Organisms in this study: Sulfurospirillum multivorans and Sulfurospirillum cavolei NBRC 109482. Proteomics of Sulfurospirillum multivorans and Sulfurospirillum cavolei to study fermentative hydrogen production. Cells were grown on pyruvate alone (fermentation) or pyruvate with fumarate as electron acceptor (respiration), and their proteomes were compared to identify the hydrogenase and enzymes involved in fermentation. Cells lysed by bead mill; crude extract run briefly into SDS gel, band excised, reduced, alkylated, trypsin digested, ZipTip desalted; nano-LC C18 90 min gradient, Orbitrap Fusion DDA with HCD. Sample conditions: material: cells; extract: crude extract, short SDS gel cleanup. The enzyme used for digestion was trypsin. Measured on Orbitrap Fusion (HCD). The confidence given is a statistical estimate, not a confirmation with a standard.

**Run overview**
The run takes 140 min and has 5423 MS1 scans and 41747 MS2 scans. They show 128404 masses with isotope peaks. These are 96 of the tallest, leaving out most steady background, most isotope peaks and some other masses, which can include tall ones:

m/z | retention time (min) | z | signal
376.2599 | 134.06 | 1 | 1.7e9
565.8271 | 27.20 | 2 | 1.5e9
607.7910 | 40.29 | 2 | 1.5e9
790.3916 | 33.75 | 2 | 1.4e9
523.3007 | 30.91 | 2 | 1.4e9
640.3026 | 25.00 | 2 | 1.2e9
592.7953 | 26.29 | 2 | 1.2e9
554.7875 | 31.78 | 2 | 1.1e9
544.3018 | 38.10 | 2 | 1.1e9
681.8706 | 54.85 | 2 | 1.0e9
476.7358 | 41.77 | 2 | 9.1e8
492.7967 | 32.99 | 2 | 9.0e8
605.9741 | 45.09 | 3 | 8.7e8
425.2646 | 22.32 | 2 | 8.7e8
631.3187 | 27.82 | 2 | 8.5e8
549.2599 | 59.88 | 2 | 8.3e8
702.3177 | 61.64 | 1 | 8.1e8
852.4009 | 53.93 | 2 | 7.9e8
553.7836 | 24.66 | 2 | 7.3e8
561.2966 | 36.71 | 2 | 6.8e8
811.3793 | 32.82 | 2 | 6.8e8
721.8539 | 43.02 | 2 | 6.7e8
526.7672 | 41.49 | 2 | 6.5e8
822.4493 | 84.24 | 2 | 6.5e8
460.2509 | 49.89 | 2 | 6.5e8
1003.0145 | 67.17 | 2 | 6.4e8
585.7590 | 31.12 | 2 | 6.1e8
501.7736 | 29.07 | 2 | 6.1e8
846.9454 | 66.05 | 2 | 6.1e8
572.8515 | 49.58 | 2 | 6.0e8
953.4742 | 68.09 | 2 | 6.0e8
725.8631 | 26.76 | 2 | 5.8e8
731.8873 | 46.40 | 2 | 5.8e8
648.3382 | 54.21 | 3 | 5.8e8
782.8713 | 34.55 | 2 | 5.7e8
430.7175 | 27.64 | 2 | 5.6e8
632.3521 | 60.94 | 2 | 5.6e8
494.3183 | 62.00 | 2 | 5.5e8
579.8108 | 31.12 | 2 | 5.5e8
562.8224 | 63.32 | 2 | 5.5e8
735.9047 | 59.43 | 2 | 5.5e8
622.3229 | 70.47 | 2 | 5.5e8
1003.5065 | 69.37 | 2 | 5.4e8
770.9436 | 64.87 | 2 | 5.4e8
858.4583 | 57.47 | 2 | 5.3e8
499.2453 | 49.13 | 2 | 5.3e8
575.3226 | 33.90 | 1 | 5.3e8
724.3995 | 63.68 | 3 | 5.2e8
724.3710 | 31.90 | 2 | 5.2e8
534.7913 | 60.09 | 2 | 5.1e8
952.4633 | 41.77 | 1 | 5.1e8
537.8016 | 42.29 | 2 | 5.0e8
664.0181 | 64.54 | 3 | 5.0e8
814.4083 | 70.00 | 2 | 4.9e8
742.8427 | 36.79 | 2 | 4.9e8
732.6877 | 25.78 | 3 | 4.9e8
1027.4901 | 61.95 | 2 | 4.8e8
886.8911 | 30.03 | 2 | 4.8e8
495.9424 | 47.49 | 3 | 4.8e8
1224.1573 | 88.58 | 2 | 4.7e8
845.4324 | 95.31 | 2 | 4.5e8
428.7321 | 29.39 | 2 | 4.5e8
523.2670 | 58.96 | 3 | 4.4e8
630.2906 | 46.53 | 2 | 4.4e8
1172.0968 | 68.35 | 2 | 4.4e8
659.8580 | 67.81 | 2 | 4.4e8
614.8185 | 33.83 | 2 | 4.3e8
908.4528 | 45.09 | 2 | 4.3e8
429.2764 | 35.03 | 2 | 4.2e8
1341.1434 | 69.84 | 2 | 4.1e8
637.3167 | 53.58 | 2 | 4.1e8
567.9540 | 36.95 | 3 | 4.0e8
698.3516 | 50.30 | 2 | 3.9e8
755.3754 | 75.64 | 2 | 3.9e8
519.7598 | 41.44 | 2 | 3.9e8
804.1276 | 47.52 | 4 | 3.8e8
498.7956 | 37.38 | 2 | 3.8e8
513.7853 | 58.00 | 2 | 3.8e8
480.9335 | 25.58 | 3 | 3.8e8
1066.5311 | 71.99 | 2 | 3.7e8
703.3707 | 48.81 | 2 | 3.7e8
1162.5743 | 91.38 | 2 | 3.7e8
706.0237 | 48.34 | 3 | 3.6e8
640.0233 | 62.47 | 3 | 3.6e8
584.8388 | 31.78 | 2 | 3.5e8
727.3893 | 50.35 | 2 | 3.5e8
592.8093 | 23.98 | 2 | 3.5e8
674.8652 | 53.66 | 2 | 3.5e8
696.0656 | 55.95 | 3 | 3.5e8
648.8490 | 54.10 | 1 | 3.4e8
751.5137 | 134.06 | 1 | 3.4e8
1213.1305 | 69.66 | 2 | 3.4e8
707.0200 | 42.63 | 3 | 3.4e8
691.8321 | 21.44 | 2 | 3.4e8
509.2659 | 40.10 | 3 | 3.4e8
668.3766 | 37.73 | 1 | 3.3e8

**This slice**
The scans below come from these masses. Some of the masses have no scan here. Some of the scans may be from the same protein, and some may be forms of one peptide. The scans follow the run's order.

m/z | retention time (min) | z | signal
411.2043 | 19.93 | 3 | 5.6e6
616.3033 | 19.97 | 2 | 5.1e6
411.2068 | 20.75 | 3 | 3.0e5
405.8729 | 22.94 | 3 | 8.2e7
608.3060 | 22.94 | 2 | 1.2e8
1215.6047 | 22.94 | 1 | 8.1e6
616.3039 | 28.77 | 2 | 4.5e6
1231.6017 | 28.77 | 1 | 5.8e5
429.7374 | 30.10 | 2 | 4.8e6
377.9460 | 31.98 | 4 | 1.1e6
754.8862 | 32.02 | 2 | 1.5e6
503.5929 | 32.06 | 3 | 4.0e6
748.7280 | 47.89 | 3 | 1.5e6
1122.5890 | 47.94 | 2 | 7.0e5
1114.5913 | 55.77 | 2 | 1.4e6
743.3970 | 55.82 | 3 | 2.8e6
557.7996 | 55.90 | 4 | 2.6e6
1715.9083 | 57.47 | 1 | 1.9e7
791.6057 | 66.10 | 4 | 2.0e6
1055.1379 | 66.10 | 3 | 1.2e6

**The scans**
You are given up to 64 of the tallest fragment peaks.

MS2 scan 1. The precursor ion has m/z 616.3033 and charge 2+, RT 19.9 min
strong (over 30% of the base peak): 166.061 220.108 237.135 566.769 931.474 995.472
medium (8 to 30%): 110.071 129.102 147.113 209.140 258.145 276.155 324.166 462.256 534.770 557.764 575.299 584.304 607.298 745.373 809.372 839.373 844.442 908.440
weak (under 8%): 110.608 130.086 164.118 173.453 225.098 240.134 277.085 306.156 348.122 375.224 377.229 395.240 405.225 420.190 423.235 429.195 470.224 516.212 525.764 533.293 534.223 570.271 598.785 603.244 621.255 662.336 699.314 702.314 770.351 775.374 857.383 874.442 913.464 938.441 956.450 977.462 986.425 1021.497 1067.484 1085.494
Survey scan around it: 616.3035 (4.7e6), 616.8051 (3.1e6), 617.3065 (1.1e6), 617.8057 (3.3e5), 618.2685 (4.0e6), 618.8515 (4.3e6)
Best candidate: VHSVM[+15.9949]EASVEK
Estimated probability: 99%
Peak identities:
y1	147.113
y2	276.155
y3	375.224
y4	462.256
y5	533.293
y6	662.336
y7	809.372
y8	908.440
y9	995.472
y10²⁺	566.769
b2	237.135
b3	324.166
b4	423.235
b5	570.271
b6	699.314
b7	770.351
b8	857.383
b8²⁺	429.195
b9	956.450
b10	1085.494
y1-H2O	129.102
y1-NH3	130.086
y2-H2O	258.145
y7-CH4SO	745.373
y8-CH4SO	844.442
y9-CH4SO	931.474
y9-H2O	977.462
y10-CH4SO²⁺	534.770
y10-H2O²⁺	557.764
b3-H2O	306.156
b4-H2O	405.225
b8-H2O	839.373
b8-H2O²⁺	420.190
b9-H2O	938.441
b10-CH4SO	1021.497
b10-H2O	1067.484
a2	209.140
a4	395.240
prec-CH4SO²⁺	584.304
prec-H2O²⁺	607.298
int HS	225.098
int M[+15.9949]E	277.085
int M[+15.9949]EA	348.122
imm(H)	110.071

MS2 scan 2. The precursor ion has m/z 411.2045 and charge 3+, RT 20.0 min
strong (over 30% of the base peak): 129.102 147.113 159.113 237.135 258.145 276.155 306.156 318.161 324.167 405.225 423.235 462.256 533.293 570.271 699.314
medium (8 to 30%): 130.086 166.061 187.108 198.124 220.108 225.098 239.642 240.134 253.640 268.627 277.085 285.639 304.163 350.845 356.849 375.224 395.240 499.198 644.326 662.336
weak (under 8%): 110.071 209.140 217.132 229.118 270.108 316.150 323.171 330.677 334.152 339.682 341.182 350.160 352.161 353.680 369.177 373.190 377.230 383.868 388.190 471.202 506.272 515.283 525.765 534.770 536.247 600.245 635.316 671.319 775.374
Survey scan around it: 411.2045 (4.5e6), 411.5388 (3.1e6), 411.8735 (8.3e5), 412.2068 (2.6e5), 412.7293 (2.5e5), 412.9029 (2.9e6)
The same neutral mass as scan 1, in a different charge state and at about the same time. The peaks in common include scan 1's b5, b6, y1, y2, y3, y4, y5 and y6.
Best candidate: VHSVM[+15.9949]EASVEK
Estimated probability: 99%
Peak identities:
y1	147.113
y2	276.155
y3	375.224
y4	462.256
y5	533.293
y6	662.336
b2	237.135
b3	324.167
b4	423.235
b5	570.271
b5²⁺	285.639
b6	699.314
b6²⁺	350.160
y1-H2O	129.102
y1-NH3	130.086
y2-H2O	258.145
y5-H2O	515.283
y6-H2O	644.326
b3-H2O	306.156
b4-H2O	405.225
b5-CH4SO	506.272
b6-CH4SO	635.316
a2	209.140
a4	395.240
a6	671.319
int SV-CO	159.113
int SV	187.108
int HS	225.098
int VE	229.118
int M[+15.9949]E	277.085
int SVE	316.150
int HSVM[+15.9949]	471.202
imm(H)	110.071

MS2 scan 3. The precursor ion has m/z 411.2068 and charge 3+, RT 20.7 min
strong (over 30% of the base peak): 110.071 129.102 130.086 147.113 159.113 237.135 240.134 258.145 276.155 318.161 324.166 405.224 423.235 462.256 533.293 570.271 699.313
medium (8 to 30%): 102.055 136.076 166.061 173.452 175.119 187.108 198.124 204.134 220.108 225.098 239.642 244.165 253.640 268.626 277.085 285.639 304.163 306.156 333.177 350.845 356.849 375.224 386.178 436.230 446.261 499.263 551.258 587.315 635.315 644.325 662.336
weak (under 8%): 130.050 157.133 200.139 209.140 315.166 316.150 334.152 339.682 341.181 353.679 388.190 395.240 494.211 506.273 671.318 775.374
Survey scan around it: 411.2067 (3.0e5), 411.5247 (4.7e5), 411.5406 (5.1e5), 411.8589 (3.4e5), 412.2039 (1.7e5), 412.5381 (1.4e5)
Same neutral mass as scan 1, in a different charge state. The peaks in common include that scan's b5, b6, y1, y2, y3, y4, y5 and y6.
Best candidate: VHSVM[+15.9949]EASVEK
Estimated probability: 99%
Peak identities:
y1	147.113
y2	276.155
y3	375.224
y4	462.256
y5	533.293
y6	662.336
b2	237.135
b3	324.166
b4	423.235
b5	570.271
b5²⁺	285.639
b6	699.313
y1-H2O	129.102
y1-NH3	130.086
y2-H2O	258.145
y6-H2O	644.325
b3-H2O	306.156
b4-H2O	405.224
b5-CH4SO	506.273
b6-CH4SO	635.315
a2	209.140
a4	395.240
a6	671.318
int SV-CO	159.113
int SV	187.108
int HS	225.098
int M[+15.9949]E	277.085
int SVE	316.150
imm(E)	102.055
imm(H)	110.071

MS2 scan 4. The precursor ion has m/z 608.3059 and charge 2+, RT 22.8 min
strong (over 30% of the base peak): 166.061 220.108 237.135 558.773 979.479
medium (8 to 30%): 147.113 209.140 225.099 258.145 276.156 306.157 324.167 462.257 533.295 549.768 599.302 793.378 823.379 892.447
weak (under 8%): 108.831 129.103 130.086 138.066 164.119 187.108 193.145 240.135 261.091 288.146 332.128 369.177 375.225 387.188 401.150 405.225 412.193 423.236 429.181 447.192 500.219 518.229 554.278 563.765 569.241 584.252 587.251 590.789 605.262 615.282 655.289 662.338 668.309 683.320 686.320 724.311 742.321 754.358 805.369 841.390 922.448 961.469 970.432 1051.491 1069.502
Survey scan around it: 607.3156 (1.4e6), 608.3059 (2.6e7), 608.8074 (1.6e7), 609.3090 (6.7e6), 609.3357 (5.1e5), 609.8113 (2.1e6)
Relative to scan 2, this peptide measures about 15.99 Da lighter. Shared peaks include scan 2's b3, b4, y1, y2, y3, y4, y5 and y6. Shifted by that mass: that scan's b5 to 554.278, b6 to 683.320.
Best candidate: VHSVMEASVEK
Estimated probability: 99%
Peak identities:
y1	147.113
y2	276.156
y3	375.225
y4	462.257
y5	533.295
y6	662.338
y7	793.378
y8	892.447
y9	979.479
y10²⁺	558.773
b2	237.135
b3	324.167
b4	423.236
b5	554.278
b6	683.320
b7	754.358
b8	841.390
b10	1069.502
y1-H2O	129.103
y1-NH3	130.086
y2-H2O	258.145
y9-H2O	961.469
y10-H2O²⁺	549.768
b3-H2O	306.157
b4-H2O	405.225
b8-H2O	823.379
b8-H2O²⁺	412.193
b9-H2O	922.448
b10-H2O	1051.491
a2	209.140
prec-H2O²⁺	599.302
int SV	187.108
int HS	225.099
int ME	261.091
int MEA	332.128
int EASV	387.188
int SVME	447.192

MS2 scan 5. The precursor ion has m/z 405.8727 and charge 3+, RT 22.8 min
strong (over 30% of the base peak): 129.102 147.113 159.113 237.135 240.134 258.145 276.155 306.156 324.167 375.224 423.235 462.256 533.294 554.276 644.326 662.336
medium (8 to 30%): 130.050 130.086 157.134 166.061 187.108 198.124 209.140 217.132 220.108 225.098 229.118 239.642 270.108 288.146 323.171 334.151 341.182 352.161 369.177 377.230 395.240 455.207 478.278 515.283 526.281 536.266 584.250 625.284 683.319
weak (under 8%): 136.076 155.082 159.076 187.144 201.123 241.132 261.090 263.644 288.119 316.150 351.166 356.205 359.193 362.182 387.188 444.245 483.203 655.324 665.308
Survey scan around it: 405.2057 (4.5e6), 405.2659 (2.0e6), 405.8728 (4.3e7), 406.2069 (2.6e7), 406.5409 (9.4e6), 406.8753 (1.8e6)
Same neutral mass as scan 4, in a different charge state and at about the same time. Recurring here: scan 4's b5, b6, y1, y2, y3, y4, y5 and y6.
Best candidate: VHSVMEASVEK
Estimated probability: 99%
Peak identities:
y1	147.113
y2	276.155
y3	375.224
y4	462.256
y5	533.294
y6	662.336
b2	237.135
b3	324.167
b4	423.235
b5	554.276
b6	683.319
y1-H2O	129.102
y1-NH3	130.086
y2-H2O	258.145
y4-H2O	444.245
y5-H2O	515.283
y6-H2O	644.326
b3-H2O	306.156
b5-H2O	536.266
b6-H2O	665.308
a2	209.140
a4	395.240
a5	526.281
a6	655.324
int AS	159.076
int SV-CO	159.113
int SV	187.108
int VE-CO	201.123
int HS	225.098
int VE	229.118
int ME	261.090
int EAS-H2O	270.108
int EAS	288.119
int SVE	316.150
int EASV	387.188
int HSVM	455.207

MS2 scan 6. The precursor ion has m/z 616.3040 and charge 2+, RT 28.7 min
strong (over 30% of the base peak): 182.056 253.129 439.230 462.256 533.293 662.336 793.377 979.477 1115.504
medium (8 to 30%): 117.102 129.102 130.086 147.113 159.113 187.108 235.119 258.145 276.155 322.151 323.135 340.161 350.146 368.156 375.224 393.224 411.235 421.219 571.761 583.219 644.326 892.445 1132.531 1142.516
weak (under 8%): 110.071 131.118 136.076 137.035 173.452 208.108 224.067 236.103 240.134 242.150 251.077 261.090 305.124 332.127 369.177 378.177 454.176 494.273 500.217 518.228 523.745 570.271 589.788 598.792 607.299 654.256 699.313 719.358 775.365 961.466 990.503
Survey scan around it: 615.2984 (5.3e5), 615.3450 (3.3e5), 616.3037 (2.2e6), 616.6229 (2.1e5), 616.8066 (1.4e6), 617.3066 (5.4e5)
Same precursor as scan 1, but 9 min later. A modification may sit on another residue here, which would move the fragments between the two sites. Shared peaks include that scan's b5, b6, y1, y2, y3, y4, y5 and y6.
Best candidate: VH[+15.9949]SVMEASVEK
Estimated probability: 99%
Peak identities:
y1	147.113
y2	276.155
y3	375.224
y4	462.256
y5	533.293
y6	662.336
y7	793.377
y8	892.445
y9	979.477
y10	1132.531
b2	253.129
b3	340.161
b4	439.230
b5	570.271
b6	699.313
y1-H2O	129.102
y1-NH3	130.086
y2-H2O	258.145
y6-H2O	644.326
y7-H2O	775.365
y9-H2O	961.466
y10-NH3	1115.504
b2-H2O	235.119
b3-H2O	322.151
b4-H2O	421.219
a4	411.235
prec-H2O²⁺	607.299
int SV-CO	159.113
int SV	187.108
int ME	261.090
int MEA	332.127
imm(H)	110.071

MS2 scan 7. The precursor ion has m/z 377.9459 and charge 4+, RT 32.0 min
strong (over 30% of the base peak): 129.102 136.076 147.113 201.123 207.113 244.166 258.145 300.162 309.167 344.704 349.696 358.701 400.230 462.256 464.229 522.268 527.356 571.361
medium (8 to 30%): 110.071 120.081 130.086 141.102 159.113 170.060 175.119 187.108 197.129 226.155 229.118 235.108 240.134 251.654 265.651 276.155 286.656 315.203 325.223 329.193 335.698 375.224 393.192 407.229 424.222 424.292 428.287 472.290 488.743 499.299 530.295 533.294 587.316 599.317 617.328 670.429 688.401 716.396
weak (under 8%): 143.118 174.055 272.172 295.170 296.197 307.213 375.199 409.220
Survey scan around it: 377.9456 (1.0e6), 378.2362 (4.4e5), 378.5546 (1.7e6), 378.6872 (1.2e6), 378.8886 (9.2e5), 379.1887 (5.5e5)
Against scan 4, the neutral mass is about 293.16 Da heavier. Shared peaks include scan 4's y1, y2, y3, y4 and y5. Moved by the same mass: scan 4's b2 to 530.295 (b4 here), b3 to 617.328 (b5 here), b4 to 716.396 (b6 here).
Best candidate: HRVHSVMEASVEK
Estimated probability: 99%
Peak identities:
y1	147.113
y2	276.155
y3	375.224
y4	462.256
y5	533.294
b4	530.295
b4²⁺	265.651
b5	617.328
b5²⁺	309.167
b6	716.396
b6²⁺	358.701
b7²⁺	424.222
b8²⁺	488.743
y1-H2O	129.102
y1-NH3	130.086
y2-H2O	258.145
b5-H2O	599.317
b5-H2O²⁺	300.162
b6-H2O²⁺	349.696
a6	688.401
imm(H)	110.071
Likely also present: KPVVFVAAM[+15.9949]R [z=3] - y1 175.119, b2 226.155, b3 325.223, y3 393.192, b4 424.292, y4 464.229, b5 571.361, b6 670.429

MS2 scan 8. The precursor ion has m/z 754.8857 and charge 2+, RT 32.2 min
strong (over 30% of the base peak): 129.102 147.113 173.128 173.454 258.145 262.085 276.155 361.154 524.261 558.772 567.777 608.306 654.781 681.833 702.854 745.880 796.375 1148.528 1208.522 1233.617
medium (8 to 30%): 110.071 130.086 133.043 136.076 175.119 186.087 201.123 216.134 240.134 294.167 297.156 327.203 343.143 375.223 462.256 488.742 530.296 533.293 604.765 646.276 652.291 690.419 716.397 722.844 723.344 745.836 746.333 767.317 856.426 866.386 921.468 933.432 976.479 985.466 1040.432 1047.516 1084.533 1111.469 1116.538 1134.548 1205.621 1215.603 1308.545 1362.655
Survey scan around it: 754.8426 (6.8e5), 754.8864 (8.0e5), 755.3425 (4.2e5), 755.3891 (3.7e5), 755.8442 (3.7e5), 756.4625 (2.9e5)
The same neutral mass as scan 7, in a different charge state and at about the same time. The peaks in common include that scan's b4, b6, b8²⁺, y1, y2, y3, y4 and y5.
Best candidate: HRVHSVMEASVEK
Estimated probability: 99%
Peak identities:
y1	147.113
y2	276.155
y3	375.223
y4	462.256
y5	533.293
y10	1116.538
y10²⁺	558.772
y11	1215.603
y11²⁺	608.306
b2	294.167
b4	530.296
b6	716.397
b8	976.479
b8²⁺	488.742
b9	1047.516
b9²⁺	524.261
b10	1134.548
b10²⁺	567.777
b11	1233.617
b12	1362.655
b12²⁺	681.833
y1-H2O	129.102
y1-NH3	130.086
y2-H2O	258.145
a11	1205.621
prec-H2O²⁺	745.880
imm(H)	110.071
Likely also present: M[+15.9949]NVYEYAM[+15.9949]KAEK [z=2] - b2 262.085, b3 361.154, y7 856.426, y8 985.466, y9 1148.528

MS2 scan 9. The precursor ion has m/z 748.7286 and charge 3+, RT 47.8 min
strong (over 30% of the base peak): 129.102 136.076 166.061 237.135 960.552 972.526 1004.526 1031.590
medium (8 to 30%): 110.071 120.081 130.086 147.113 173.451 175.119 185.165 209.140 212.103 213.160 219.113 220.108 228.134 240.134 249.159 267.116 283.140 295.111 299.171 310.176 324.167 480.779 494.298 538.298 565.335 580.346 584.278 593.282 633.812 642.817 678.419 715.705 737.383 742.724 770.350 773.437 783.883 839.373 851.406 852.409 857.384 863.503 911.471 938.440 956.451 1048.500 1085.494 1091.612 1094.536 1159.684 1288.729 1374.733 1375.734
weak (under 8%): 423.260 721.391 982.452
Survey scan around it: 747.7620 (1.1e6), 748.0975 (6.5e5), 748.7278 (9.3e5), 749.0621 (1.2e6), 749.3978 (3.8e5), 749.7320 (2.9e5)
Relative to scan 3, this peptide measures about 1012.57 Da heavier. The peaks in common include that scan's b2, b3 and y1. Shifted by that mass: scan 3's y2 to 1288.729 (y12 here).
Best candidate: VHSVM[+15.9949]EASVEKAPNAIAALYK
Estimated probability: 99%
Peak identities:
y1	147.113
y2	310.176
y3	423.260
y4	494.298
y5	565.335
y6	678.419
y8	863.503
y9	960.552
y9²⁺	480.779
y10	1031.590
y11	1159.684
y11²⁺	580.346
y12	1288.729
y15²⁺	773.437
y19²⁺	1004.526
y20³⁺	715.705
b2	237.135
b3	324.167
b7	770.350
b8	857.384
b9	956.451
b10	1085.494
b12²⁺	642.817
b15²⁺	783.883
b18²⁺	911.471
y1-H2O	129.102
y1-NH3	130.086
y19-CH4SO²⁺	972.526
b8-H2O	839.373
b9-H2O	938.440
b12-H2O²⁺	633.812
a2	209.140
prec-H2O³⁺	742.724
int PN	212.103
int APN	283.140
int NAI	299.171
int PNAIAA	538.298
imm(H)	110.071
imm(Y)	136.076

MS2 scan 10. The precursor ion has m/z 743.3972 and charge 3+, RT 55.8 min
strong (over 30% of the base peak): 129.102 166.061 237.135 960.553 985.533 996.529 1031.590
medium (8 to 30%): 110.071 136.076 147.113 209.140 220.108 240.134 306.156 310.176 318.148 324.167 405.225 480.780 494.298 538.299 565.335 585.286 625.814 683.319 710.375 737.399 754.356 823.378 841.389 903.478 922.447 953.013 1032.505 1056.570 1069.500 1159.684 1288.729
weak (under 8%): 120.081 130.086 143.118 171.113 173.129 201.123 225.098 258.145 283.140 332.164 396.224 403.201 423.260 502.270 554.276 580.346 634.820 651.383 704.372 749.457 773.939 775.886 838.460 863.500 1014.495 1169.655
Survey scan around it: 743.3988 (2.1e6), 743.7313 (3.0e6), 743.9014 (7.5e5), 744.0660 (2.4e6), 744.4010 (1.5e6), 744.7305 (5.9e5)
Against scan 9, this peptide measures about 15.99 Da lighter. The peaks in common include that scan's y5, y8, y9, y9²⁺, y10, y11, y11²⁺ and y12. Shifted by that mass, divided by the ion's charge: scan 9's b7 to 754.356, b8 to 841.389, b10 to 1069.500, b12²⁺ to 634.820, b15²⁺ to 775.886.
Best candidate: VHSVMEASVEKAPNAIAALYK
Estimated probability: 99%
Peak identities:
y1	147.113
y2	310.176
y3	423.260
y4	494.298
y5	565.335
y7	749.457
y8	863.500
y9	960.553
y9²⁺	480.780
y10	1031.590
y11	1159.684
y11²⁺	580.346
y12	1288.729
y18²⁺	953.013
y19²⁺	996.529
y20³⁺	710.375
b2	237.135
b3	324.167
b5	554.276
b6	683.319
b7	754.356
b8	841.389
b10	1069.500
b12²⁺	634.820
b15²⁺	775.886
y1-H2O	129.102
y1-NH3	130.086
b3-H2O	306.156
b4-H2O	405.225
b8-H2O	823.378
b9-H2O	922.447
b12-H2O²⁺	625.814
a2	209.140
prec-H2O³⁺	737.399
int HS	225.098
int EK-H2O	240.134
int EK	258.145
int APN	283.140
int SVM	318.148
int PNAI	396.224
int PNAIAA	538.299
imm(H)	110.071
imm(Y)	136.076

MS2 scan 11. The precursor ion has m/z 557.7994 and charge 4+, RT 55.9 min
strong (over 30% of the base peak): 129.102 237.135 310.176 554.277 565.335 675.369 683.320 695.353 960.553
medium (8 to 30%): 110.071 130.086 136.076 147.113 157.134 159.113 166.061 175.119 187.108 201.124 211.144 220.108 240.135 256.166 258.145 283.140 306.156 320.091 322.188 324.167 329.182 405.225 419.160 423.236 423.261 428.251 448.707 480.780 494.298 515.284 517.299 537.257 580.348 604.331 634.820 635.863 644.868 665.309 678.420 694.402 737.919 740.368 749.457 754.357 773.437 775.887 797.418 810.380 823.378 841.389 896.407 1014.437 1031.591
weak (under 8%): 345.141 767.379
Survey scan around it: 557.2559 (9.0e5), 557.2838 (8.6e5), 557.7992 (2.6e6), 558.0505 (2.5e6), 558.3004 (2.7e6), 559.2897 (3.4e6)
Same neutral mass as scan 10, in a different charge state and at about the same time. Shared peaks include that scan's y3, y4, y5, y7, y9, y9²⁺, y10 and y11²⁺.
Best candidate: VHSVMEASVEKAPNAIAALYK
Estimated probability: 99%
Peak identities:
y1	147.113
y2	310.176
y3	423.261
y4	494.298
y5	565.335
y6	678.420
y7	749.457
y9	960.553
y9²⁺	480.780
y10	1031.591
y11²⁺	580.348
y12²⁺	644.868
y13²⁺	694.402
y14²⁺	737.919
y15²⁺	773.437
b2	237.135
b3	324.167
b4	423.236
b5	554.277
b6	683.320
b7	754.357
b8	841.389
b12²⁺	634.820
b14²⁺	740.368
b15²⁺	775.887
y1-H2O	129.102
y1-NH3	130.086
y12-H2O²⁺	635.863
b3-H2O	306.156
b4-H2O	405.225
b6-H2O	665.309
b8-H2O	823.378
b15-NH3²⁺	767.379
int SV-CO	159.113
int SV	187.108
int EK-H2O	240.135
int AIA	256.166
int EK	258.145
int APN	283.140
int EKA	329.182
int MEAS	419.160
int VEKA	428.251
imm(H)	110.071
imm(Y)	136.076
Likely also present: WHGVGPFDVASGEAIK [z=3] - y5 517.299, b5 537.257, y6 604.331, y7 675.369, b8 896.407

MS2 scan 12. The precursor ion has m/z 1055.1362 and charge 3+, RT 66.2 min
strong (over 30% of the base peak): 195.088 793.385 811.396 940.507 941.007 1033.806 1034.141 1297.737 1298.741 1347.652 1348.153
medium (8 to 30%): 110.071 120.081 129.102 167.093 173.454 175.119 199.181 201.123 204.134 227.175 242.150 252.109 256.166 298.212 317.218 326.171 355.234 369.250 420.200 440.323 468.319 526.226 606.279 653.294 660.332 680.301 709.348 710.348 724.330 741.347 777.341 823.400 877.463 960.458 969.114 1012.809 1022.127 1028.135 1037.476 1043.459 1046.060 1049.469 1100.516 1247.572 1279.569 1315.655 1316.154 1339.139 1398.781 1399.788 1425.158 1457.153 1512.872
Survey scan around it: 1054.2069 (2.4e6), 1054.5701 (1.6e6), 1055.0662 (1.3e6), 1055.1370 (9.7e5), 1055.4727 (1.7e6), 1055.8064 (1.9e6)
Best candidate: GHGPAWGNSLFEDNAEFGLGM[+15.9949]HVATETM[+15.9949]R
Estimated probability: 90%
Peak identities:
y1	175.119
y5	653.294
y6	724.330
y7	823.400
y8	960.458
y13²⁺	741.347
y23²⁺	1279.569
b2	195.088
b3	252.109
b5	420.200
b6	606.279
b8	777.341
y6-CH4SO	660.332
y10-CH4SO	1100.516
y13-CH4SO²⁺	709.348
y23-CH4SO²⁺	1247.572
a2	167.093
prec-CH4SO³⁺	1033.806
prec-NH3³⁺	1049.469
imm(H)	110.071
imm(F)	120.081
prec-CH4SO³⁺ M+1	1034.141

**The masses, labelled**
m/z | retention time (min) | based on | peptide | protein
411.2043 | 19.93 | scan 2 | VHSVM[+15.9949]EASVEK | por
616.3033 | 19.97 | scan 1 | VHSVM[+15.9949]EASVEK | por
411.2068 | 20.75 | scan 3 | VHSVM[+15.9949]EASVEK | por
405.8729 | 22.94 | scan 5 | VHSVMEASVEK | por
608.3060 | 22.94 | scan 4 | VHSVMEASVEK | por
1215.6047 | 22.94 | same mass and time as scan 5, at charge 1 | VHSVMEASVEK | por
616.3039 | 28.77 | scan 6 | VH[+15.9949]SVMEASVEK | por
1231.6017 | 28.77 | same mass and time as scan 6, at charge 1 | VH[+15.9949]SVMEASVEK | por
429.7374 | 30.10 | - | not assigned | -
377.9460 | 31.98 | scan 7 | HRVHSVMEASVEK | por
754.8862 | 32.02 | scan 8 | HRVHSVMEASVEK | por
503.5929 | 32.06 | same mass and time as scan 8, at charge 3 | HRVHSVMEASVEK | por
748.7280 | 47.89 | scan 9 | VHSVM[+15.9949]EASVEKAPNAIAALYK | por
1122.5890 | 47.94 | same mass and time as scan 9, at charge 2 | VHSVM[+15.9949]EASVEKAPNAIAALYK | por
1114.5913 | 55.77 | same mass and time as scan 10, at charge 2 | VHSVMEASVEKAPNAIAALYK | por
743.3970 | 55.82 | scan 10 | VHSVMEASVEKAPNAIAALYK | por
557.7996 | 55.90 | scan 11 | VHSVMEASVEKAPNAIAALYK | por
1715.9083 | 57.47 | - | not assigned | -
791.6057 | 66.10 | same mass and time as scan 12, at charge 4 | GHGPAWGNSLFEDNAEFGLGM[+15.9949]HVATETM[+15.9949]R | por
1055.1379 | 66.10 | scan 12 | GHGPAWGNSLFEDNAEFGLGM[+15.9949]HVATETM[+15.9949]R | por

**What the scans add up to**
- Scans 1, 2, 3, 4, 5, 6, 7, 8, 9, 10, 11 and 12: 4 peptides of Pyruvate-ferredoxin/flavodoxin oxidoreductase (por, A0AA86AQI5). These scans cover residues 867-918 of its 1187 residues.